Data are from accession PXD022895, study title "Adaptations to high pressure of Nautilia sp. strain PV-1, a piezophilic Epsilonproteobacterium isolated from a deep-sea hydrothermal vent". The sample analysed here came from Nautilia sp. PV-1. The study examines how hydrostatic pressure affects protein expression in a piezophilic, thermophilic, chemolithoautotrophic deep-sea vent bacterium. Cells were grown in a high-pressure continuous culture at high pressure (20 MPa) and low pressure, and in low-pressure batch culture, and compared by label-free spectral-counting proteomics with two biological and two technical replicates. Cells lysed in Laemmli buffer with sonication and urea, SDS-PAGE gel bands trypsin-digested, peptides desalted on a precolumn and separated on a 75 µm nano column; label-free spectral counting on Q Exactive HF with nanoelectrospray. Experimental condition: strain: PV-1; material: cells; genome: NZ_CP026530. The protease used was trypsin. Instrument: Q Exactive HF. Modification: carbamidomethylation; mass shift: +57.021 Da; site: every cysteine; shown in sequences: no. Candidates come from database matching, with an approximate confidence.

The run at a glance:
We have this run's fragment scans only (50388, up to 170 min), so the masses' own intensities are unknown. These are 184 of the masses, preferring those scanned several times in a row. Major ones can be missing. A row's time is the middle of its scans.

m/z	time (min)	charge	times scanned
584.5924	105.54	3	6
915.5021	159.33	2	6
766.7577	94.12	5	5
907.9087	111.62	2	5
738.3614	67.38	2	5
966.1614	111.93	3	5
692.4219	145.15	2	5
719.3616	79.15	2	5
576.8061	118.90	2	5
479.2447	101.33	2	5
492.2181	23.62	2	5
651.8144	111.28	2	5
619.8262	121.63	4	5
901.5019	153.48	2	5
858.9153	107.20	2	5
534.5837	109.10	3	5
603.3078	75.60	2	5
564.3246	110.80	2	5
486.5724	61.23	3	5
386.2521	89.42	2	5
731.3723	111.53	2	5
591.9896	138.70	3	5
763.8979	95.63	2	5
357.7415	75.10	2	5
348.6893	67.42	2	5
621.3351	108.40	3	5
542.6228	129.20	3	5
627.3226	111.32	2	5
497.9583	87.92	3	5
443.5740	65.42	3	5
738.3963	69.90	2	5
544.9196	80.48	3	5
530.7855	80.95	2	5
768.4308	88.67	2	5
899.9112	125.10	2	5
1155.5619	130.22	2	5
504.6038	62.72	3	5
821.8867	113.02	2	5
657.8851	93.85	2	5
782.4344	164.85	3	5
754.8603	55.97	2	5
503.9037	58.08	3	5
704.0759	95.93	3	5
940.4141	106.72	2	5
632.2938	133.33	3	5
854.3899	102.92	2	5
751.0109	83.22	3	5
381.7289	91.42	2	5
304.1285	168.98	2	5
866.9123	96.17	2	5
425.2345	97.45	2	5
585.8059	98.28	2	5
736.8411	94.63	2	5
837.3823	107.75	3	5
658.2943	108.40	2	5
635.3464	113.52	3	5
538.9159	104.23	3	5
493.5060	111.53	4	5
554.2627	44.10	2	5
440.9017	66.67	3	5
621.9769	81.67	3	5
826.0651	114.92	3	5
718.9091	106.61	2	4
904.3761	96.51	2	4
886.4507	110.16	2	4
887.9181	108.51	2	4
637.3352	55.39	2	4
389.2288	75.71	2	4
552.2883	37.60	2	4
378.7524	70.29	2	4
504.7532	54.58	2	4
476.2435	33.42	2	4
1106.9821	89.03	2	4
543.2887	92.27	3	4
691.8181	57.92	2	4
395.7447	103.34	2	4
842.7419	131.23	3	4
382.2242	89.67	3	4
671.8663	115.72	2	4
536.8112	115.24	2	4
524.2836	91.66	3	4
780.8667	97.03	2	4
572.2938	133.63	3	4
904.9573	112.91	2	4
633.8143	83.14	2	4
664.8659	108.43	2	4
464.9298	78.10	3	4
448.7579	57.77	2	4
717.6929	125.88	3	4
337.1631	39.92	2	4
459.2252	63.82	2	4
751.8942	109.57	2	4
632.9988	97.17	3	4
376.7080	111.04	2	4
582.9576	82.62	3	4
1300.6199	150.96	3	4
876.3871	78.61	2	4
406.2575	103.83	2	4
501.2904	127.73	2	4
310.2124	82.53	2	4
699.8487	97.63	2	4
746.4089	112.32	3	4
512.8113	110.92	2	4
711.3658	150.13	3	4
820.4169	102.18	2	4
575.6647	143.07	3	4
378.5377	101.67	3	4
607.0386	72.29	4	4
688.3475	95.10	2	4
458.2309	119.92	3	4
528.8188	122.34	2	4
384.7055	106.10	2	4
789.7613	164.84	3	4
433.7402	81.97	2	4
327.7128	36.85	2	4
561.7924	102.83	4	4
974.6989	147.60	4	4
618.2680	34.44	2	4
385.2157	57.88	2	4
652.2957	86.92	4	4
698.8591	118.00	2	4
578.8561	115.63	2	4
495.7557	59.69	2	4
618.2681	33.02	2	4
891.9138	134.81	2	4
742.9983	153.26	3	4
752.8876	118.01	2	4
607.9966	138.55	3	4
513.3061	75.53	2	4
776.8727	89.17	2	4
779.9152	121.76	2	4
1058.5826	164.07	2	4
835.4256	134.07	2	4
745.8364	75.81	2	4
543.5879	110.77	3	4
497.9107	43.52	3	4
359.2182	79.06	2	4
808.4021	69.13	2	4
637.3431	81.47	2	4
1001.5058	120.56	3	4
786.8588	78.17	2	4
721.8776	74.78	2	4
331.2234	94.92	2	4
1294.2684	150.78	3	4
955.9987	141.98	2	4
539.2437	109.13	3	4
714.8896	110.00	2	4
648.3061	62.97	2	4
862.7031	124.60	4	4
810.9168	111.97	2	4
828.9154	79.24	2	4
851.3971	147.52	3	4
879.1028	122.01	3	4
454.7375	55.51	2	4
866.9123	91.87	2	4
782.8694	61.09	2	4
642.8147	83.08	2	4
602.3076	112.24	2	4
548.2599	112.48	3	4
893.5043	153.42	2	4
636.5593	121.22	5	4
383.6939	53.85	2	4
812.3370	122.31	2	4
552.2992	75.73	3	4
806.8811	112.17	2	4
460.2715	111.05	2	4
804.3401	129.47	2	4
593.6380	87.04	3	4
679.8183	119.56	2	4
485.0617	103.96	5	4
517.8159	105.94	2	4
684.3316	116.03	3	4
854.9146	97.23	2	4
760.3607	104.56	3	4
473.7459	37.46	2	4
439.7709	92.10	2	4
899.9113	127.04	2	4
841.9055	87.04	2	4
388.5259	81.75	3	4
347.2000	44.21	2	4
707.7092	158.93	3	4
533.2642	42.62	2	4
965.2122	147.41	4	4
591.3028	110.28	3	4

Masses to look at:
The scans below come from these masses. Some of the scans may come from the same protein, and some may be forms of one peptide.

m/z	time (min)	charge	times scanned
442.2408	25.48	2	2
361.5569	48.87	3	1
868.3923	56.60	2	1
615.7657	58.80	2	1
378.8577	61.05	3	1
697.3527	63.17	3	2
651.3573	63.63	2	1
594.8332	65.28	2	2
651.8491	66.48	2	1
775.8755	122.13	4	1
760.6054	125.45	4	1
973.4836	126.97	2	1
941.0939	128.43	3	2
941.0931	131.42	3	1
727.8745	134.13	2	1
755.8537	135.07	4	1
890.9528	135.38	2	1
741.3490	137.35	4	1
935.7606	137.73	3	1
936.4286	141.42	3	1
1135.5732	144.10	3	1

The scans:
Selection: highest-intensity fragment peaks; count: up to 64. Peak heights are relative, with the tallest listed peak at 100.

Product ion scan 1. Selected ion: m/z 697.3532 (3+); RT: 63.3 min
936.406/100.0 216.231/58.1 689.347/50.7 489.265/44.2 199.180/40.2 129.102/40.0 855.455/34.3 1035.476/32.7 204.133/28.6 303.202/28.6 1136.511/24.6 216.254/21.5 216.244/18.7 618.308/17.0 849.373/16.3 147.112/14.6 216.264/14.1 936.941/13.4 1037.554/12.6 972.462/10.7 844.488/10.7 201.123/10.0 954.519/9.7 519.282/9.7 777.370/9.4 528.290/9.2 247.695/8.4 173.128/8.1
Top candidate: ILKNEQEVTVSCAEGEVGK (99%)
Fragment annotation:
936.406/100.0[y9] 216.231/58.1[unassigned] 689.347/50.7[y7] 489.265/44.2[y5] 199.180/40.2[a2] 129.102/40.0[y1-H2O] 855.455/34.3[b7] 1035.476/32.7[y10] 204.133/28.6[y2] 303.202/28.6[y3] 1136.511/24.6[unassigned] 216.254/21.5[unassigned] 216.244/18.7[unassigned] 618.308/17.0[y6] 849.373/16.3[y8] 147.112/14.6[y1] 216.264/14.1[unassigned] 936.941/13.4[unassigned] 1037.554/12.6[b9-H2O] 972.462/10.7[b18 2+] 844.488/10.7[unassigned] 201.123/10.0[internal-VT] 954.519/9.7[b8] 519.282/9.7[b9-H2O 2+] 777.370/9.4[unassigned] 528.290/9.2[b9 2+] 247.695/8.4[unassigned] 173.128/8.1[internal-VT-CO]

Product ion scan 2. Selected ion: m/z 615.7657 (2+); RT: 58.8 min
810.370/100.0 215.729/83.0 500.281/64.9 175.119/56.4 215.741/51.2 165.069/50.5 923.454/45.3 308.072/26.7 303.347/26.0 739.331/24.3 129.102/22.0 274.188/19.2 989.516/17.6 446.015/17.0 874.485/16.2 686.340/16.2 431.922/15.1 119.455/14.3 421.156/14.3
Top candidate: M(ox)CLASNFTDR (90%)
Fragment annotation:
810.370/100.0[y7] 215.729/83.0[unassigned] 500.281/64.9[unassigned] 175.119/56.4[y1] 215.741/51.2[unassigned] 165.069/50.5[unassigned] 923.454/45.3[y8] 308.072/26.7[b2] 303.347/26.0[unassigned] 739.331/24.3[y6] 129.102/22.0[unassigned] 274.188/19.2[unassigned] 989.516/17.6[unassigned] 446.015/17.0[unassigned] 874.485/16.2[unassigned] 686.340/16.2[unassigned] 431.922/15.1[unassigned] 119.455/14.3[unassigned] 421.156/14.3[b3]

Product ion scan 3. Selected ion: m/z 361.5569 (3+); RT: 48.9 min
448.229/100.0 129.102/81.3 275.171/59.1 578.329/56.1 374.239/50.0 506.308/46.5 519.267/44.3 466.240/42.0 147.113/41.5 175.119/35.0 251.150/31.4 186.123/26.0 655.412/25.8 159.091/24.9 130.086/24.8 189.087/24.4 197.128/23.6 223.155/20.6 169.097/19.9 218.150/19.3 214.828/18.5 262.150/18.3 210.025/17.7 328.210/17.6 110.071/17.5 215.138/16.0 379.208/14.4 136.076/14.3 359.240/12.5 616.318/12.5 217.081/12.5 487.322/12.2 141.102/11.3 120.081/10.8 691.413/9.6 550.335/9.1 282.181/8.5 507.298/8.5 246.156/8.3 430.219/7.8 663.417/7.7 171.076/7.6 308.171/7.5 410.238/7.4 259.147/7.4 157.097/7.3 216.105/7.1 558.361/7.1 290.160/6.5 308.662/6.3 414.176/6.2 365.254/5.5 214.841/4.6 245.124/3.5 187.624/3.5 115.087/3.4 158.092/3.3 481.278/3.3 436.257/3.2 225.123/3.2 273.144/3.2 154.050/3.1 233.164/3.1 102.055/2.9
Top candidate: ELGKPAIVGAK (99%)
Fragment annotation:
448.229/100.0[unassigned] 129.102/81.3[y1-H2O] 275.171/59.1[y3] 578.329/56.1[b6-H2O] 374.239/50.0[y4] 506.308/46.5[unassigned] 519.267/44.3[unassigned] 466.240/42.0[unassigned] 147.113/41.5[y1] 175.119/35.0[unassigned] 251.150/31.4[unassigned] 186.123/26.0[unassigned] 655.412/25.8[y7] 159.091/24.9[unassigned] 130.086/24.8[y1-NH3] 189.087/24.4[unassigned] 197.128/23.6[unassigned] 223.155/20.6[unassigned] 169.097/19.9[unassigned] 218.150/19.3[y2] 214.828/18.5[unassigned] 262.150/18.3[unassigned] 210.025/17.7[unassigned] 328.210/17.6[y7 2+] 110.071/17.5[unassigned] 215.138/16.0[a2] 379.208/14.4[unassigned] 136.076/14.3[unassigned] 359.240/12.5[unassigned] 616.318/12.5[unassigned] 217.081/12.5[unassigned] 487.322/12.2[y5] 141.102/11.3[unassigned] 120.081/10.8[unassigned] 691.413/9.6[b7-H2O] 550.335/9.1[unassigned] 282.181/8.5[internal-PAI] 507.298/8.5[unassigned] 246.156/8.3[unassigned] 430.219/7.8[unassigned] 663.417/7.7[unassigned] 171.076/7.6[unassigned] 308.171/7.5[unassigned] 410.238/7.4[b4-H2O] 259.147/7.4[unassigned] 157.097/7.3[unassigned] 216.105/7.1[unassigned] 558.361/7.1[y6] 290.160/6.5[b6-NH3 2+] 308.662/6.3[unassigned] 414.176/6.2[unassigned] 365.254/5.5[unassigned] 214.841/4.6[unassigned] 245.124/3.5[unassigned] 187.624/3.5[y4 2+] 115.087/3.4[unassigned] 158.092/3.3[unassigned] 481.278/3.3[unassigned] 436.257/3.2[unassigned] 225.123/3.2[b2-H2O] 273.144/3.2[unassigned] 154.050/3.1[unassigned] 233.164/3.1[unassigned] 102.055/2.9[a1]
Another precursor seems to contribute: HLGASPAWSR, charge 3, m/z 361.19; its peaks: 175.119 -> y1, 251.150 -> b2, 262.150 -> y2, 308.171 -> b3, 379.208 -> b4, 448.229 -> y3, 466.240 -> b5, 519.267 -> y4, 616.318 -> y5

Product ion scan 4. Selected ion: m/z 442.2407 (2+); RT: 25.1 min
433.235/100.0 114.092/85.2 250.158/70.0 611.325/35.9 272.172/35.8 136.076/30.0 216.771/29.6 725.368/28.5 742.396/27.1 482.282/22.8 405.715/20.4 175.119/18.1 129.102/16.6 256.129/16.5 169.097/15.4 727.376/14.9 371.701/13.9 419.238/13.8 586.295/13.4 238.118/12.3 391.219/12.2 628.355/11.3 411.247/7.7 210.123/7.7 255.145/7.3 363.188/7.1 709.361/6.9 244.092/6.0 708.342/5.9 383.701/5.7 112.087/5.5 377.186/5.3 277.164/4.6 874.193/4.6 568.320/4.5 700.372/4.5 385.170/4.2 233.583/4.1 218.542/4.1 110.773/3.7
Top candidate: (ac)-VNEARPR (90%)
Fragment annotation:
433.235/100.0[p-H2O 2+] 114.092/85.2[a1] 250.158/70.0[y4 2+] 611.325/35.9[y5-NH3] 272.172/35.8[y2] 136.076/30.0[unassigned] 216.771/29.6[unassigned] 725.368/28.5[y6-NH3] 742.396/27.1[y6] 482.282/22.8[y4-NH3] 405.715/20.4[unassigned] 175.119/18.1[y1] 129.102/16.6[unassigned] 256.129/16.5[b2] 169.097/15.4[unassigned] 727.376/14.9[unassigned] 371.701/13.9[y6 2+] 419.238/13.8[unassigned] 586.295/13.4[unassigned] 238.118/12.3[b2-H2O] 391.219/12.2[unassigned] 628.355/11.3[y5] 411.247/7.7[y3-NH3] 210.123/7.7[unassigned] 255.145/7.3[y2-NH3] 363.188/7.1[y6-NH3 2+] 709.361/6.9[b6] 244.092/6.0[internal-NE] 708.342/5.9[unassigned] 383.701/5.7[unassigned] 112.087/5.5[imm R-NH3] 377.186/5.3[unassigned] 277.164/4.6[unassigned] 874.193/4.6[unassigned] 568.320/4.5[unassigned] 700.372/4.5[unassigned] 385.170/4.2[b3] 233.583/4.1[unassigned] 218.542/4.1[unassigned] 110.773/3.7[unassigned]

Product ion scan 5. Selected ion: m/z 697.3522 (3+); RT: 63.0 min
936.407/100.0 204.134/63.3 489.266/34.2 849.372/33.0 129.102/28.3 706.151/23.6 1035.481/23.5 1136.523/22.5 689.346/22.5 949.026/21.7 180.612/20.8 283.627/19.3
The same precursor as scan 1 and at about the same time. Recurring here: scan 1's y2, y5, y7, y8, y9 and y10.
Top candidate: ILKNEQEVTVSCAEGEVGK (90%)
Fragment annotation:
936.407/100.0[y9] 204.134/63.3[y2] 489.266/34.2[y5] 849.372/33.0[y8] 129.102/28.3[y1-H2O] 706.151/23.6[unassigned] 1035.481/23.5[y10] 1136.523/22.5[y11] 689.346/22.5[y7] 949.026/21.7[unassigned] 180.612/20.8[unassigned] 283.627/19.3[unassigned]

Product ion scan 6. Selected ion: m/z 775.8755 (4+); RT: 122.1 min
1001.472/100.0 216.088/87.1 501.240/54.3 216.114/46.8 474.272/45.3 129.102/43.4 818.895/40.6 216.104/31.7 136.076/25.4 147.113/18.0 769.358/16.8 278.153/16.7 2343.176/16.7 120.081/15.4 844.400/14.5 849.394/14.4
Top candidate: SM(ox)AEADKFEKGDVLVATTTSPDWEPVMK picked at isotope +2 (60%)
Fragment annotation:
1001.472/100.0[y8] 216.088/87.1[unassigned] 501.240/54.3[y8 2+] 216.114/46.8[unassigned] 474.272/45.3[y4] 129.102/43.4[y1-H2O] 818.895/40.6[b15 2+] 216.104/31.7[unassigned] 136.076/25.4[unassigned] 147.113/18.0[y1] 769.358/16.8[b14 2+] 278.153/16.7[y2] 2343.176/16.7[unassigned] 120.081/15.4[imm F] 844.400/14.5[unassigned] 849.394/14.4[unassigned]

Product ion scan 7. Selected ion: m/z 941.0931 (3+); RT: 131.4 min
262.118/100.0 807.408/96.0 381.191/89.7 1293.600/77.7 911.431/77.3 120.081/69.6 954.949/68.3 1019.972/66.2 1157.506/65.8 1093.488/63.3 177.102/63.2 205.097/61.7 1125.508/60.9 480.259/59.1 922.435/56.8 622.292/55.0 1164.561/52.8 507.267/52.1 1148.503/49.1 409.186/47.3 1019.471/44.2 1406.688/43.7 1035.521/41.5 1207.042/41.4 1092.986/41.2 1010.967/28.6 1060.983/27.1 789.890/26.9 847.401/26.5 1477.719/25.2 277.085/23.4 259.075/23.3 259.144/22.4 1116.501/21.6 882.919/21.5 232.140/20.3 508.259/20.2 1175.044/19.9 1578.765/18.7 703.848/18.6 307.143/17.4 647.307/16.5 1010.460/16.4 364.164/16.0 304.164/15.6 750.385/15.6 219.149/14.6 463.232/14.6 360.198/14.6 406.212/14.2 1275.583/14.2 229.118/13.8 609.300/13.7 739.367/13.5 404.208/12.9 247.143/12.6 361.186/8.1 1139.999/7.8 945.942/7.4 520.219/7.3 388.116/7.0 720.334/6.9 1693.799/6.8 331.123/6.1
Top candidate: GFGFVEM(ox)ESGADTAIEELDGKDFQGR (99%)
Fragment annotation:
262.118/100.0[b3] 807.408/96.0[y7] 381.191/89.7[a4] 1293.600/77.7[y11] 911.431/77.3[y17 2+] 120.081/69.6[imm F] 954.949/68.3[y18 2+] 1019.972/66.2[y19 2+ isotope] 1157.506/65.8[y21 2+] 1093.488/63.3[y20 2+ isotope] 177.102/63.2[a2] 205.097/61.7[b2] 1125.508/60.9[y21-CH4SO 2+] 480.259/59.1[a5] 922.435/56.8[y8] 622.292/55.0[y5] 1164.561/52.8[y10] 507.267/52.1[y4] 1148.503/49.1[y21-H2O 2+] 409.186/47.3[b4] 1019.471/44.2[y19 2+] 1406.688/43.7[y12] 1035.521/41.5[y9] 1207.042/41.4[y22 2+] 1092.986/41.2[y20 2+] 1010.967/28.6[y19-H2O 2+ isotope] 1060.983/27.1[y20-CH4SO 2+] 789.890/26.9[y14 2+] 847.401/26.5[y15 2+] 1477.719/25.2[y13] 277.085/23.4[internal-EM(ox)] 259.075/23.3[internal-EM(ox)-H2O] 259.144/22.4[unassigned] 1116.501/21.6[unassigned] 882.919/21.5[y16 2+] 232.140/20.3[y2] 508.259/20.2[b5] 1175.044/19.9[y22-CH4SO 2+] 1578.765/18.7[y14] 703.848/18.6[y12 2+] 307.143/17.4[unassigned] 647.307/16.5[y11 2+] 1010.460/16.4[y19-H2O 2+] 364.164/16.0[unassigned] 304.164/15.6[internal-GFV] 750.385/15.6[y6] 219.149/14.6[internal-FV-CO] 463.232/14.6[unassigned] 360.198/14.6[y3] 406.212/14.2[unassigned] 1275.583/14.2[y11-H2O] 229.118/13.8[internal-VE] 609.300/13.7[unassigned] 739.367/13.5[y13 2+] 404.208/12.9[y7 2+] 247.143/12.6[internal-FV] 361.186/8.1[unassigned] 1139.999/7.8[unassigned] 945.942/7.4[y18-H2O 2+] 520.219/7.3[unassigned] 388.116/7.0[unassigned] 720.334/6.9[b7-CH4SO] 1693.799/6.8[y15] 331.123/6.1[internal-SGAD]

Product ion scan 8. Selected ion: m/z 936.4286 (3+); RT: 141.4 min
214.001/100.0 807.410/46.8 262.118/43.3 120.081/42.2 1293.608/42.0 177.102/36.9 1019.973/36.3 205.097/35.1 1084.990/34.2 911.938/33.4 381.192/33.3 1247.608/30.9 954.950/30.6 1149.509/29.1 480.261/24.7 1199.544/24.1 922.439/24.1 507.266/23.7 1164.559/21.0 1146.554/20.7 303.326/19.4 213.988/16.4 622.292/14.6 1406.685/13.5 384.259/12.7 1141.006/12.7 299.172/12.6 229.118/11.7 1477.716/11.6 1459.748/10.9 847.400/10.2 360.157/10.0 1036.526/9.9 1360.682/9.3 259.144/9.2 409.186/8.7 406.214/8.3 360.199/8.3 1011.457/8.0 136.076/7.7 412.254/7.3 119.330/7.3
Top candidate: GFGFVEMESGADTAIEELDGKDFQGR picked at isotope +2 (99%)
Fragment annotation:
214.001/100.0[unassigned] 807.410/46.8[y7] 262.118/43.3[b3] 120.081/42.2[imm F] 1293.608/42.0[y11] 177.102/36.9[a2] 1019.973/36.3[unassigned] 205.097/35.1[b2] 1084.990/34.2[y20 2+] 911.938/33.4[unassigned] 381.192/33.3[a4] 1247.608/30.9[unassigned] 954.950/30.6[y18 2+] 1149.509/29.1[y21 2+] 480.261/24.7[unassigned] 1199.544/24.1[unassigned] 922.439/24.1[y8] 507.266/23.7[y4] 1164.559/21.0[y10] 1146.554/20.7[y10-H2O] 303.326/19.4[unassigned] 213.988/16.4[unassigned] 622.292/14.6[y5] 1406.685/13.5[y12] 384.259/12.7[unassigned] 1141.006/12.7[b22-H2O 2+] 299.172/12.6[unassigned] 229.118/11.7[internal-VE] 1477.716/11.6[y13] 1459.748/10.9[unassigned] 847.400/10.2[y15 2+] 360.157/10.0[internal-VEM] 1036.526/9.9[unassigned] 1360.682/9.3[unassigned] 259.144/9.2[unassigned] 409.186/8.7[b4] 406.214/8.3[unassigned] 360.199/8.3[y3] 1011.457/8.0[unassigned] 136.076/7.7[unassigned] 412.254/7.3[unassigned] 119.330/7.3[unassigned]

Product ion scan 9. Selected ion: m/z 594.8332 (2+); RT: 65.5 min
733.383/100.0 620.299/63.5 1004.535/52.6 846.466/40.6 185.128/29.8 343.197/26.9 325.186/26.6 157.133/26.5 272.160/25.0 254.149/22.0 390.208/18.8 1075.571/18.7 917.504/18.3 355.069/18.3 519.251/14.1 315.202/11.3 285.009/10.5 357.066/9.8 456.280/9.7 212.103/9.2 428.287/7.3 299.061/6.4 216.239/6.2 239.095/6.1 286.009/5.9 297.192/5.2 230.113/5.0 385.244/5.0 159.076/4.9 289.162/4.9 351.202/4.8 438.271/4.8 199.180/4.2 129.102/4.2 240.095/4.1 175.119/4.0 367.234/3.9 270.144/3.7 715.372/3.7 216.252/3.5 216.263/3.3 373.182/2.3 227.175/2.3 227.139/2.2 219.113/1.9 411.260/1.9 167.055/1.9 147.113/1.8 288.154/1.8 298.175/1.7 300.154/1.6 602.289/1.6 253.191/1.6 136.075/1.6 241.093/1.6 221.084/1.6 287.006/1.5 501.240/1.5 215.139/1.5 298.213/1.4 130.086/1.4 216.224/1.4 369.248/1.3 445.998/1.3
Top candidate: IASAIITETGGR (99%)
Fragment annotation:
733.383/100.0[y7] 620.299/63.5[y6] 1004.535/52.6[y10] 846.466/40.6[y8] 185.128/29.8[b2] 343.197/26.9[b4] 325.186/26.6[b4-H2O] 157.133/26.5[a2] 272.160/25.0[b3] 254.149/22.0[b3-H2O] 390.208/18.8[y4] 1075.571/18.7[y11] 917.504/18.3[y9] 355.069/18.3[unassigned] 519.251/14.1[y5] 315.202/11.3[a4] 285.009/10.5[unassigned] 357.066/9.8[unassigned] 456.280/9.7[b5] 212.103/9.2[internal-ASA-H2O] 428.287/7.3[a5] 299.061/6.4[unassigned] 216.239/6.2[unassigned] 239.095/6.1[unassigned] 286.009/5.9[unassigned] 297.192/5.2[unassigned] 230.113/5.0[internal-ASA] 385.244/5.0[internal-SAII] 159.076/4.9[internal-AS] 289.162/4.9[y3] 351.202/4.8[unassigned] 438.271/4.8[b5-H2O] 199.180/4.2[internal-II-CO] 129.102/4.2[unassigned] 240.095/4.1[unassigned] 175.119/4.0[y1] 367.234/3.9[unassigned] 270.144/3.7[unassigned] 715.372/3.7[y7-H2O] 216.252/3.5[unassigned] 216.263/3.3[unassigned] 373.182/2.3[y4-NH3] 227.175/2.3[internal-II] 227.139/2.2[unassigned] 219.113/1.9[unassigned] 411.260/1.9[unassigned] 167.055/1.9[unassigned] 147.113/1.8[unassigned] 288.154/1.8[unassigned] 298.175/1.7[unassigned] 300.154/1.6[unassigned] 602.289/1.6[y6-H2O] 253.191/1.6[unassigned] 136.075/1.6[unassigned] 241.093/1.6[unassigned] 221.084/1.6[unassigned] 287.006/1.5[unassigned] 501.240/1.5[y5-H2O] 215.139/1.5[internal-IT] 298.213/1.4[internal-AII] 130.086/1.4[unassigned] 216.224/1.4[unassigned] 369.248/1.3[unassigned] 445.998/1.3[unassigned]

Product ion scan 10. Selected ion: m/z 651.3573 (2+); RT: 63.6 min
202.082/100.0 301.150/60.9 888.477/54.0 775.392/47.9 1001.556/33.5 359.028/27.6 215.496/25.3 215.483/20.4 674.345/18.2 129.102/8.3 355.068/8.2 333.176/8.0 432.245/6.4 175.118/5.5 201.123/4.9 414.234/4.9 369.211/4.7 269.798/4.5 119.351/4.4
Top candidate: SNVILTGNAVGEK (99%)
Fragment annotation:
202.082/100.0[b2] 301.150/60.9[b3] 888.477/54.0[y9] 775.392/47.9[y8] 1001.556/33.5[y10] 359.028/27.6[unassigned] 215.496/25.3[unassigned] 215.483/20.4[unassigned] 674.345/18.2[y7] 129.102/8.3[y1-H2O] 355.068/8.2[unassigned] 333.176/8.0[y3] 432.245/6.4[y4] 175.118/5.5[unassigned] 201.123/4.9[unassigned] 414.234/4.9[b4] 369.211/4.7[unassigned] 269.798/4.5[unassigned] 119.351/4.4[unassigned]

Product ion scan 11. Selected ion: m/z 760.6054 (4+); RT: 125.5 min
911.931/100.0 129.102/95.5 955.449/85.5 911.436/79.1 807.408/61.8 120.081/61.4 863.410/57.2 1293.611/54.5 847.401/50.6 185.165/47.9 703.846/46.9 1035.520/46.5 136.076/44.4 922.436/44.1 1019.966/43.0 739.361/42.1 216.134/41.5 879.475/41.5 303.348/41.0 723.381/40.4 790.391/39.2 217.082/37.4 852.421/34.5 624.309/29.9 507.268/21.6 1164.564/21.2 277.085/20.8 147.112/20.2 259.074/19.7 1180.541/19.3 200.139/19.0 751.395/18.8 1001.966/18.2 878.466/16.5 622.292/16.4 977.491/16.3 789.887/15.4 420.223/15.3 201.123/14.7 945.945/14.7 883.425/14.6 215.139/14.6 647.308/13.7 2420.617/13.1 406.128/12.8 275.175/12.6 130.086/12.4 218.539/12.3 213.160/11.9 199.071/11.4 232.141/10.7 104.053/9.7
Top candidate: SKGFGFVEM(ox)ESGADTAIEELDGKDFQGR picked at isotope +3 (99%)
Fragment annotation:
911.931/100.0[y17 2+ isotope] 129.102/95.5[unassigned] 955.449/85.5[unassigned] 911.436/79.1[y17 2+] 807.408/61.8[y7] 120.081/61.4[imm F] 863.410/57.2[unassigned] 1293.611/54.5[y11] 847.401/50.6[y15 2+] 185.165/47.9[unassigned] 703.846/46.9[y12 2+] 1035.520/46.5[y9] 136.076/44.4[unassigned] 922.436/44.1[y8] 1019.966/43.0[unassigned] 739.361/42.1[y13 2+] 216.134/41.5[b2] 879.475/41.5[unassigned] 303.348/41.0[unassigned] 723.381/40.4[b7] 790.391/39.2[y7-NH3] 217.082/37.4[internal-ES] 852.421/34.5[b8] 624.309/29.9[b6] 507.268/21.6[y4] 1164.564/21.2[y10] 277.085/20.8[internal-EM(ox)] 147.112/20.2[unassigned] 259.074/19.7[internal-EM(ox)-H2O] 1180.541/19.3[unassigned] 200.139/19.0[unassigned] 751.395/18.8[unassigned] 1001.966/18.2[unassigned] 878.466/16.5[unassigned] 622.292/16.4[y5] 977.491/16.3[unassigned] 789.887/15.4[y14 2+] 420.223/15.3[b4] 201.123/14.7[unassigned] 945.945/14.7[y18-H2O 2+] 883.425/14.6[unassigned] 215.139/14.6[unassigned] 647.308/13.7[y11 2+] 2420.617/13.1[unassigned] 406.128/12.8[internal-EM(ox)E] 275.175/12.6[unassigned] 130.086/12.4[unassigned] 218.539/12.3[unassigned] 213.160/11.9[unassigned] 199.071/11.4[internal-ES-H2O] 232.141/10.7[y2] 104.053/9.7[imm M]

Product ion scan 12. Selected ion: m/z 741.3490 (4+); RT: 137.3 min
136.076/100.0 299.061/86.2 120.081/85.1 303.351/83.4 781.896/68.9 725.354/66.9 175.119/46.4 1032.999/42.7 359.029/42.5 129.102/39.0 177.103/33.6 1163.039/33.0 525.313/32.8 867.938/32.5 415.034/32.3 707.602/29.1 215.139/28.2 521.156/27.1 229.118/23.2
Top candidate: GFGFVEMESGADTAIEELDGKDFQGRR picked at isotope +1 (60%)
Fragment annotation:
136.076/100.0[unassigned] 299.061/86.2[unassigned] 120.081/85.1[imm F] 303.351/83.4[unassigned] 781.896/68.9[y13 2+] 725.354/66.9[y12 2+] 175.119/46.4[y1] 1032.999/42.7[y19 2+] 359.029/42.5[unassigned] 129.102/39.0[unassigned] 177.103/33.6[a2] 1163.039/33.0[y21 2+] 525.313/32.8[unassigned] 867.938/32.5[y15 2+] 415.034/32.3[unassigned] 707.602/29.1[unassigned] 215.139/28.2[unassigned] 521.156/27.1[unassigned] 229.118/23.2[internal-VE]

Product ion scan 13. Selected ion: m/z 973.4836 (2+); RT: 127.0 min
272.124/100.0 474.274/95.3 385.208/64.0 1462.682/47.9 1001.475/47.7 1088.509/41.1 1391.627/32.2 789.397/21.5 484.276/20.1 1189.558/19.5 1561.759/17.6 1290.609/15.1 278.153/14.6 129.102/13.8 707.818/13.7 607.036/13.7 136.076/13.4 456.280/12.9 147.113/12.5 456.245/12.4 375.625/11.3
Top candidate: GDVLVATTTSPDWEPVMK (99%)
Fragment annotation:
272.124/100.0[b3] 474.274/95.3[y4] 385.208/64.0[b4] 1462.682/47.9[y13] 1001.475/47.7[y8] 1088.509/41.1[y9] 1391.627/32.2[unassigned] 789.397/21.5[y6] 484.276/20.1[b5] 1189.558/19.5[y10] 1561.759/17.6[y14] 1290.609/15.1[y11] 278.153/14.6[y2] 129.102/13.8[y1-H2O] 707.818/13.7[unassigned] 607.036/13.7[unassigned] 136.076/13.4[unassigned] 456.280/12.9[a5] 147.113/12.5[y1] 456.245/12.4[unassigned] 375.625/11.3[unassigned]

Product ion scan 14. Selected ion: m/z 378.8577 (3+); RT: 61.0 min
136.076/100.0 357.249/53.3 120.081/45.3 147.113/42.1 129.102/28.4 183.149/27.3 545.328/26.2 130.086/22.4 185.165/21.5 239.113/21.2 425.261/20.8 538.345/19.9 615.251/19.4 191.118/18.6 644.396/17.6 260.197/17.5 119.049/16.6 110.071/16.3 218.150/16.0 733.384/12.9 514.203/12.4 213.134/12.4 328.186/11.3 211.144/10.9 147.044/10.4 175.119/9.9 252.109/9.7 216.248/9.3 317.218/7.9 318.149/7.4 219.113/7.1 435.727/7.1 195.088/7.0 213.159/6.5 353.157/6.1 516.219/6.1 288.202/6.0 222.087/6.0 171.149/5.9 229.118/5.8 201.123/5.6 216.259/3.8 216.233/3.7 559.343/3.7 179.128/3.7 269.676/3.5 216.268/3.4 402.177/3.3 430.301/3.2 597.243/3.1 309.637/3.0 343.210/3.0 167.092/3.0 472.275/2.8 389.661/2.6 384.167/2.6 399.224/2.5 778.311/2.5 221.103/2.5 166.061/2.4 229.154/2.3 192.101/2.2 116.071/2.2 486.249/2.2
Top candidate: YTHNFDPLK (99%)
Fragment annotation:
136.076/100.0[imm Y] 357.249/53.3[y3] 120.081/45.3[imm F] 147.113/42.1[y1] 129.102/28.4[y1-H2O] 183.149/27.3[internal-PL-CO] 545.328/26.2[unassigned] 130.086/22.4[y1-NH3] 185.165/21.5[unassigned] 239.113/21.2[internal-TH] 425.261/20.8[unassigned] 538.345/19.9[unassigned] 615.251/19.4[unassigned] 191.118/18.6[unassigned] 644.396/17.6[unassigned] 260.197/17.5[y2] 119.049/16.6[unassigned] 110.071/16.3[imm H] 218.150/16.0[unassigned] 733.384/12.9[y6] 514.203/12.4[internal-HNFD] 213.134/12.4[unassigned] 328.186/11.3[unassigned] 211.144/10.9[internal-PL] 147.044/10.4[unassigned] 175.119/9.9[unassigned] 252.109/9.7[internal-HN] 216.248/9.3[unassigned] 317.218/7.9[unassigned] 318.149/7.4[unassigned] 219.113/7.1[unassigned] 435.727/7.1[y7 2+] 195.088/7.0[unassigned] 213.159/6.5[unassigned] 353.157/6.1[internal-THN] 516.219/6.1[b4] 288.202/6.0[unassigned] 222.087/6.0[unassigned] 171.149/5.9[unassigned] 229.118/5.8[unassigned] 201.123/5.6[unassigned] 216.259/3.8[unassigned] 216.233/3.7[unassigned] 559.343/3.7[unassigned] 179.128/3.7[y3 2+] 269.676/3.5[unassigned] 216.268/3.4[unassigned] 402.177/3.3[b3] 430.301/3.2[unassigned] 597.243/3.1[unassigned] 309.637/3.0[unassigned] 343.210/3.0[unassigned] 167.092/3.0[unassigned] 472.275/2.8[y4] 389.661/2.6[b6 2+] 384.167/2.6[b3-H2O] 399.224/2.5[unassigned] 778.311/2.5[b6] 221.103/2.5[internal-TH-H2O] 166.061/2.4[unassigned] 229.154/2.3[unassigned] 192.101/2.2[unassigned] 116.071/2.2[unassigned] 486.249/2.2[y8 2+]
Another precursor seems to contribute: IVDLVAK, charge 2, m/z 379.24; its peaks: 213.159 -> b2, 218.150 -> y2, 317.218 -> y3, 328.186 -> b3, 430.301 -> y4, 545.328 -> y5, 644.396 -> y6

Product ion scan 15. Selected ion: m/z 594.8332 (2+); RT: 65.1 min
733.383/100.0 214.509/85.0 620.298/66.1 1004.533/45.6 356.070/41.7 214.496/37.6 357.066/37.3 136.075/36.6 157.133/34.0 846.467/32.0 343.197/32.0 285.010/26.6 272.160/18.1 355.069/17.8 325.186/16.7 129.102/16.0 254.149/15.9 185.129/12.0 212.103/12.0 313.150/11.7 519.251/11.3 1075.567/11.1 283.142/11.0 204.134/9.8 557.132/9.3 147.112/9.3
Same precursor as scan 9 and at about the same time. Shared peaks include scan 9's b3, b4, y5, y6, y7, y8, y10 and y11.
Top candidate: IASAIITETGGR (99%)
Fragment annotation:
733.383/100.0[y7] 214.509/85.0[unassigned] 620.298/66.1[y6] 1004.533/45.6[y10] 356.070/41.7[unassigned] 214.496/37.6[unassigned] 357.066/37.3[unassigned] 136.075/36.6[unassigned] 157.133/34.0[a2] 846.467/32.0[y8] 343.197/32.0[b4] 285.010/26.6[unassigned] 272.160/18.1[b3] 355.069/17.8[unassigned] 325.186/16.7[b4-H2O] 129.102/16.0[unassigned] 254.149/15.9[b3-H2O] 185.129/12.0[b2] 212.103/12.0[unassigned] 313.150/11.7[unassigned] 519.251/11.3[y5] 1075.567/11.1[y11] 283.142/11.0[unassigned] 204.134/9.8[unassigned] 557.132/9.3[unassigned] 147.112/9.3[unassigned]

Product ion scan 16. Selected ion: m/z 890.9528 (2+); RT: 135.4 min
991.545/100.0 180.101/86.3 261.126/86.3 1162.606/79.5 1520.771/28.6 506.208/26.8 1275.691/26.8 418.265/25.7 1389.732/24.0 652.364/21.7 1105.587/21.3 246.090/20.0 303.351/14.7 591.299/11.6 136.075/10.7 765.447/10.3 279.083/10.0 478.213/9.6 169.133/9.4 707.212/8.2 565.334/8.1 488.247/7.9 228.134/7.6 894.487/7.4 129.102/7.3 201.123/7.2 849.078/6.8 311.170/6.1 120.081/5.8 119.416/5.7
Top candidate: IM(ox)MNLGNPELSFSLAK (99%)
Fragment annotation:
991.545/100.0[y9] 180.101/86.3[unassigned] 261.126/86.3[b2] 1162.606/79.5[y11] 1520.771/28.6[y14] 506.208/26.8[b4] 1275.691/26.8[y12] 418.265/25.7[y4] 1389.732/24.0[y13] 652.364/21.7[y6] 1105.587/21.3[y10] 246.090/20.0[internal-MN] 303.351/14.7[unassigned] 591.299/11.6[unassigned] 136.075/10.7[unassigned] 765.447/10.3[y7] 279.083/10.0[internal-M(ox)M] 478.213/9.6[a4] 169.133/9.4[unassigned] 707.212/8.2[unassigned] 565.334/8.1[y5] 488.247/7.9[unassigned] 228.134/7.6[internal-NL] 894.487/7.4[y8] 129.102/7.3[y1-H2O] 201.123/7.2[y2-NH3] 849.078/6.8[unassigned] 311.170/6.1[unassigned] 120.081/5.8[imm F] 119.416/5.7[unassigned]

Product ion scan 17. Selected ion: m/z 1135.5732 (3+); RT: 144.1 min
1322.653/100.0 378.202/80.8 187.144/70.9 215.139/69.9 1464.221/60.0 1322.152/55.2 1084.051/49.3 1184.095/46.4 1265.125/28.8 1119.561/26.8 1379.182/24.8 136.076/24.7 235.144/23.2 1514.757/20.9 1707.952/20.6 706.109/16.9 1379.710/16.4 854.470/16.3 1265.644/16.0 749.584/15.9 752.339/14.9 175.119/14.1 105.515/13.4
Top candidate: TIYVGNINYQATEDDLRPVFAEYGEVISVK picked at isotope +1 (60%)
Fragment annotation:
1322.653/100.0[y23 2+ isotope] 378.202/80.8[b3] 187.144/70.9[a2] 215.139/69.9[b2] 1464.221/60.0[y26 2+] 1322.152/55.2[y23 2+] 1084.051/49.3[y19 2+] 1184.095/46.4[unassigned] 1265.125/28.8[y22 2+] 1119.561/26.8[y20 2+] 1379.182/24.8[unassigned] 136.076/24.7[imm Y] 235.144/23.2[unassigned] 1514.757/20.9[unassigned] 1707.952/20.6[unassigned] 706.109/16.9[unassigned] 1379.710/16.4[unassigned] 854.470/16.3[unassigned] 1265.644/16.0[unassigned] 749.584/15.9[unassigned] 752.339/14.9[unassigned] 175.119/14.1[unassigned] 105.515/13.4[unassigned]

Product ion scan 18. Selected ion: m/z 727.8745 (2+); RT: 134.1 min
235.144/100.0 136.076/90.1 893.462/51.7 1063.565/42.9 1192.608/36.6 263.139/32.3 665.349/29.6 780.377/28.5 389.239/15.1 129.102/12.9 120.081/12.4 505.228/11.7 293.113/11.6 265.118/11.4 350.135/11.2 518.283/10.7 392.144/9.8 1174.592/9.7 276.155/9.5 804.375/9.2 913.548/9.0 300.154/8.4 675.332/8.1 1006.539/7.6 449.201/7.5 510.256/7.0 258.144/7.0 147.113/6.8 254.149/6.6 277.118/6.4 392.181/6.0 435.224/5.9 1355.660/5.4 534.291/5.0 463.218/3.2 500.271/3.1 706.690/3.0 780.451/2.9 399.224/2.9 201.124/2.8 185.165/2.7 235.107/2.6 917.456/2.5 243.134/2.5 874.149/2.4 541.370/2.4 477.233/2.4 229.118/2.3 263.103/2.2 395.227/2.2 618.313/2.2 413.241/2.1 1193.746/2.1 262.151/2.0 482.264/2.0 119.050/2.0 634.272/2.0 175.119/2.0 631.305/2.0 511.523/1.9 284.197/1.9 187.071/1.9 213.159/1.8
Top candidate: VYEGILDFEIEK (99%)
Fragment annotation:
235.144/100.0[a2] 136.076/90.1[imm Y] 893.462/51.7[y7] 1063.565/42.9[y9] 1192.608/36.6[y10] 263.139/32.3[b2] 665.349/29.6[y5] 780.377/28.5[y6] 389.239/15.1[y3] 129.102/12.9[y1-H2O] 120.081/12.4[imm F] 505.228/11.7[internal-LDFE] 293.113/11.6[internal-YE] 265.118/11.4[internal-YE-CO] 350.135/11.2[internal-YEG] 518.283/10.7[y4] 392.144/9.8[internal-DFE] 1174.592/9.7[y10-H2O] 276.155/9.5[y2] 804.375/9.2[unassigned] 913.548/9.0[unassigned] 300.154/8.4[internal-EGI] 675.332/8.1[unassigned] 1006.539/7.6[y8] 449.201/7.5[b4] 510.256/7.0[unassigned] 258.144/7.0[y2-H2O] 147.113/6.8[y1] 254.149/6.6[unassigned] 277.118/6.4[internal-FE] 392.181/6.0[b3] 435.224/5.9[unassigned] 1355.660/5.4[y11] 534.291/5.0[unassigned] 463.218/3.2[internal-YEGI] 500.271/3.1[y4-H2O] 706.690/3.0[unassigned] 780.451/2.9[unassigned] 399.224/2.9[internal-GILD] 201.124/2.8[internal-LD-CO] 185.165/2.7[unassigned] 235.107/2.6[internal-DF-CO] 917.456/2.5[unassigned] 243.134/2.5[internal-EI] 874.149/2.4[unassigned] 541.370/2.4[unassigned] 477.233/2.4[unassigned] 229.118/2.3[internal-LD] 263.103/2.2[internal-DF] 395.227/2.2[unassigned] 618.313/2.2[unassigned] 413.241/2.1[internal-EGIL] 1193.746/2.1[unassigned] 262.151/2.0[unassigned] 482.264/2.0[unassigned] 119.050/2.0[unassigned] 634.272/2.0[unassigned] 175.119/2.0[unassigned] 631.305/2.0[unassigned] 511.523/1.9[unassigned] 284.197/1.9[internal-GIL] 187.071/1.9[internal-EG] 213.159/1.8[unassigned]

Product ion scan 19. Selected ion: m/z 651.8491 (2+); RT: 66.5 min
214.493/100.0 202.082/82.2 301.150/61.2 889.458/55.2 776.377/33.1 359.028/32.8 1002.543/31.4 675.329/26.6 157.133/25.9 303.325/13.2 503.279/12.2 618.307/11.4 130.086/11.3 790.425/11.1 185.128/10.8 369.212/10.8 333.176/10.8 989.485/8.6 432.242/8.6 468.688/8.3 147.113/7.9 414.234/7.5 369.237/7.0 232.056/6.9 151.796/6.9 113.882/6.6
Compared with scan 10, the neutral mass is about 0.98 Da heavier. Shared peaks include scan 10's b2, b3, b4, y3 and y4. Moved by the same mass: that scan's y7 to 675.329, y8 to 776.377, y9 to 889.458, y10 to 1002.543.
Top candidate: SNVILTGN(deam)AVGEK (99%)
Fragment annotation:
214.493/100.0[unassigned] 202.082/82.2[b2] 301.150/61.2[b3] 889.458/55.2[y9] 776.377/33.1[y8] 359.028/32.8[unassigned] 1002.543/31.4[y10] 675.329/26.6[y7] 157.133/25.9[unassigned] 303.325/13.2[unassigned] 503.279/12.2[y5] 618.307/11.4[y6] 130.086/11.3[y1-NH3] 790.425/11.1[unassigned] 185.128/10.8[unassigned] 369.212/10.8[unassigned] 333.176/10.8[y3] 989.485/8.6[unassigned] 432.242/8.6[y4] 468.688/8.3[unassigned] 147.113/7.9[y1] 414.234/7.5[b4] 369.237/7.0[unassigned] 232.056/6.9[unassigned] 151.796/6.9[unassigned] 113.882/6.6[unassigned]

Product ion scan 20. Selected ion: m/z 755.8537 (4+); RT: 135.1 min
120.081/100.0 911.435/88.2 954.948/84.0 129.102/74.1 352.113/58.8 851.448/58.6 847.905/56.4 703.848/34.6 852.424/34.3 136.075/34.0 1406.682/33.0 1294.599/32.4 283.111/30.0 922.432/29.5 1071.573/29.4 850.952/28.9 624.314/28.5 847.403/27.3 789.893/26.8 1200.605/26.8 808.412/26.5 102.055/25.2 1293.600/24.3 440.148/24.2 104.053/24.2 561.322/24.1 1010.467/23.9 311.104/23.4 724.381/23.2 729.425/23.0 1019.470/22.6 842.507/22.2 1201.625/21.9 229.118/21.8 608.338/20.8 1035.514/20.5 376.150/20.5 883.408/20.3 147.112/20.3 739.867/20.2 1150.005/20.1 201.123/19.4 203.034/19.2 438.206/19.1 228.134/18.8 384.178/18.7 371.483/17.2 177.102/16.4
Relative to scan 7, the neutral mass is about 199.13 Da heavier. Shared peaks include that scan's y11, y12, y12 2+, y14 2+, y15 2+, y17 2+, y18 2+ and y19 2+.
Top candidate: SKGFGFVEMESGADTAIEELDGKDFQGR (90%)
Fragment annotation:
120.081/100.0[imm F] 911.435/88.2[y17 2+] 954.948/84.0[y18 2+] 129.102/74.1[unassigned] 352.113/58.8[unassigned] 851.448/58.6[unassigned] 847.905/56.4[unassigned] 703.848/34.6[y12 2+] 852.424/34.3[b8] 136.075/34.0[unassigned] 1406.682/33.0[y12] 1294.599/32.4[y11 isotope] 283.111/30.0[unassigned] 922.432/29.5[y8] 1071.573/29.4[unassigned] 850.952/28.9[unassigned] 624.314/28.5[b6] 847.403/27.3[y15 2+] 789.893/26.8[y14 2+] 1200.605/26.8[unassigned] 808.412/26.5[unassigned] 102.055/25.2[imm E] 1293.600/24.3[y11] 440.148/24.2[unassigned] 104.053/24.2[imm M] 561.322/24.1[unassigned] 1010.467/23.9[y19-H2O 2+] 311.104/23.4[unassigned] 724.381/23.2[unassigned] 729.425/23.0[unassigned] 1019.470/22.6[y19 2+] 842.507/22.2[unassigned] 1201.625/21.9[unassigned] 229.118/21.8[unassigned] 608.338/20.8[unassigned] 1035.514/20.5[y9] 376.150/20.5[unassigned] 883.408/20.3[unassigned] 147.112/20.3[unassigned] 739.867/20.2[unassigned] 1150.005/20.1[unassigned] 201.123/19.4[unassigned] 203.034/19.2[unassigned] 438.206/19.1[unassigned] 228.134/18.8[unassigned] 384.178/18.7[unassigned] 371.483/17.2[unassigned] 177.102/16.4[unassigned]

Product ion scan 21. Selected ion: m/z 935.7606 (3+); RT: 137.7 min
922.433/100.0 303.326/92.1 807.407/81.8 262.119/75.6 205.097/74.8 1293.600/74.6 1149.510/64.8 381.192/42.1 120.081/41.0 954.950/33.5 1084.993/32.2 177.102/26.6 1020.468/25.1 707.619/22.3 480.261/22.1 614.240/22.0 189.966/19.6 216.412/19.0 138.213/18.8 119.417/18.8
Against scan 7, this peptide measures about 16.00 Da lighter. Shared peaks include scan 7's b2, b3, y7, y8, y11 and y18 2+. Moved by the same mass, divided by the ion's charge: scan 7's y20 2+ to 1084.993, y21 2+ to 1149.510.
Top candidate: GFGFVEMESGADTAIEELDGKDFQGR (90%)
Fragment annotation:
922.433/100.0[y8] 303.326/92.1[unassigned] 807.407/81.8[y7] 262.119/75.6[b3] 205.097/74.8[b2] 1293.600/74.6[y11] 1149.510/64.8[y21 2+] 381.192/42.1[unassigned] 120.081/41.0[imm F] 954.950/33.5[y18 2+] 1084.993/32.2[y20 2+] 177.102/26.6[a2] 1020.468/25.1[unassigned] 707.619/22.3[unassigned] 480.261/22.1[unassigned] 614.240/22.0[unassigned] 189.966/19.6[unassigned] 216.412/19.0[unassigned] 138.213/18.8[unassigned] 119.417/18.8[unassigned]

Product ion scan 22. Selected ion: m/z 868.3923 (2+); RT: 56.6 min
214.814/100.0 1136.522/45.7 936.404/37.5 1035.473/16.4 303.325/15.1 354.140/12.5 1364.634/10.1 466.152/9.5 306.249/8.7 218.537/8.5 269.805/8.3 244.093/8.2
Compared with scan 5, the neutral mass is about 354.26 Da lighter. The peaks in common include scan 5's y9, y10 and y11.
Top candidate: NEQEVTVSCAEGEVGK (90%)
Fragment annotation:
214.814/100.0[unassigned] 1136.522/45.7[y11] 936.404/37.5[y9] 1035.473/16.4[y10] 303.325/15.1[unassigned] 354.140/12.5[b3-H2O] 1364.634/10.1[y13] 466.152/9.5[unassigned] 306.249/8.7[unassigned] 218.537/8.5[unassigned] 269.805/8.3[unassigned] 244.093/8.2[b2]

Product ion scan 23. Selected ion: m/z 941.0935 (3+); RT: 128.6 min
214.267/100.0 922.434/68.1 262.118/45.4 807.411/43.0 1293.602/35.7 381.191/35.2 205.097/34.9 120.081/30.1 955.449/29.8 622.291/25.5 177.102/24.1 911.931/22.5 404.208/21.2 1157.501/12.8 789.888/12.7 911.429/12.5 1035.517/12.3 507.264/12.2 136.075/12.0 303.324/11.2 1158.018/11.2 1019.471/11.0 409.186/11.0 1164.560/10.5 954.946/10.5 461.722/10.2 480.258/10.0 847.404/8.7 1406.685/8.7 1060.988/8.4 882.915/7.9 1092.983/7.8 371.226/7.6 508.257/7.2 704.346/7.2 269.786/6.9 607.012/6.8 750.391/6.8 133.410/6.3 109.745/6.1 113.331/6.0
Same precursor as scan 7, but 3 min earlier. Recurring here: scan 7's y14 2+, y15 2+, y16 2+, y17 2+, y18 2+, y19 2+, y20 2+ and y21 2+.
Top candidate: GFGFVEM(ox)ESGADTAIEELDGKDFQGR (99%)
Fragment annotation:
214.267/100.0[unassigned] 922.434/68.1[y8] 262.118/45.4[b3] 807.411/43.0[y7] 1293.602/35.7[y11] 381.191/35.2[a4] 205.097/34.9[b2] 120.081/30.1[imm F] 955.449/29.8[unassigned] 622.291/25.5[y5] 177.102/24.1[a2] 911.931/22.5[y17 2+ isotope] 404.208/21.2[y7 2+] 1157.501/12.8[y21 2+] 789.888/12.7[y14 2+] 911.429/12.5[y17 2+] 1035.517/12.3[y9] 507.264/12.2[y4] 136.075/12.0[unassigned] 303.324/11.2[unassigned] 1158.018/11.2[unassigned] 1019.471/11.0[y19 2+] 409.186/11.0[b4] 1164.560/10.5[y10] 954.946/10.5[y18 2+] 461.722/10.2[y8 2+] 480.258/10.0[a5] 847.404/8.7[y15 2+] 1406.685/8.7[y12] 1060.988/8.4[y20-CH4SO 2+] 882.915/7.9[y16 2+] 1092.983/7.8[y20 2+] 371.226/7.6[unassigned] 508.257/7.2[b5] 704.346/7.2[unassigned] 269.786/6.9[unassigned] 607.012/6.8[unassigned] 750.391/6.8[y6] 133.410/6.3[unassigned] 109.745/6.1[unassigned] 113.331/6.0[unassigned]

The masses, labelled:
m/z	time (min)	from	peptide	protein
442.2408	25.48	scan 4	(ac)-VNEARPR	RNA-binding protein (B9L5U3)
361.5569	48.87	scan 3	ELGKPAIVGAK	ppsA
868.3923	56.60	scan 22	NEQEVTVSCAEGEVGK	ppsA
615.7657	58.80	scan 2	M(ox)CLASNFTDR	ppsA
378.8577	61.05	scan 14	YTHNFDPLK	ppsA
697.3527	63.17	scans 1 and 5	ILKNEQEVTVSCAEGEVGK	ppsA
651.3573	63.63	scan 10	SNVILTGNAVGEK	ppsA
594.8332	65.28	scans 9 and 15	IASAIITETGGR	ppsA
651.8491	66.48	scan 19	SNVILTGN(deam)AVGEK	ppsA
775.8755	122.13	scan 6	SM(ox)AEADKFEKGDVLVATTTSPDWEPVMK picked at isotope +2 (uncertain)	ppsA, if the peptide is right
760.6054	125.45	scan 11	SKGFGFVEM(ox)ESGADTAIEELDGKDFQGR picked at isotope +3	RNA-binding protein (B9L5U3)
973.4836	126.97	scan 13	GDVLVATTTSPDWEPVMK	ppsA
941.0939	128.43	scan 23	GFGFVEM(ox)ESGADTAIEELDGKDFQGR	RNA-binding protein (B9L5U3)
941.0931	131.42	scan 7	GFGFVEM(ox)ESGADTAIEELDGKDFQGR	RNA-binding protein (B9L5U3)
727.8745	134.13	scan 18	VYEGILDFEIEK	ppsA
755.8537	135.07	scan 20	SKGFGFVEMESGADTAIEELDGKDFQGR	RNA-binding protein (B9L5U3)
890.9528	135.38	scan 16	IM(ox)MNLGNPELSFSLAK	ppsA
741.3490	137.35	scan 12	GFGFVEMESGADTAIEELDGKDFQGRR picked at isotope +1 (uncertain)	RNA-binding protein (B9L5U3), if the peptide is right
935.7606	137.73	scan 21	GFGFVEMESGADTAIEELDGKDFQGR	RNA-binding protein (B9L5U3)
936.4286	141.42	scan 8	GFGFVEMESGADTAIEELDGKDFQGR picked at isotope +2	RNA-binding protein (B9L5U3)
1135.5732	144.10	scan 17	TIYVGNINYQATEDDLRPVFAEYGEVISVK picked at isotope +1 (uncertain)	RNA-binding protein (B9L5U3), if the peptide is right

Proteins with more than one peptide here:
- Scans 1, 2, 3, 5, 9, 10, 13, 14, 15, 16, 18, 19 and 22: 10 peptides of Phosphoenolpyruvate synthase (ppsA, B9L961, Nautilia profundicola). These scans cover residues 157-166, 172-180, 363-375, 396-425, 435-445, 450-480 and 493-508 of its 797 residues. Scan 6 may belong here too.
- Scans 4, 7, 8, 11, 20, 21 and 23: 3 peptides of RNA-binding protein (NAMH_1338, B9L5U3, Nautilia profundicola). These scans cover residues 42-69 and 73-79 of its 84 residues. Scans 12 and 17 may belong here too.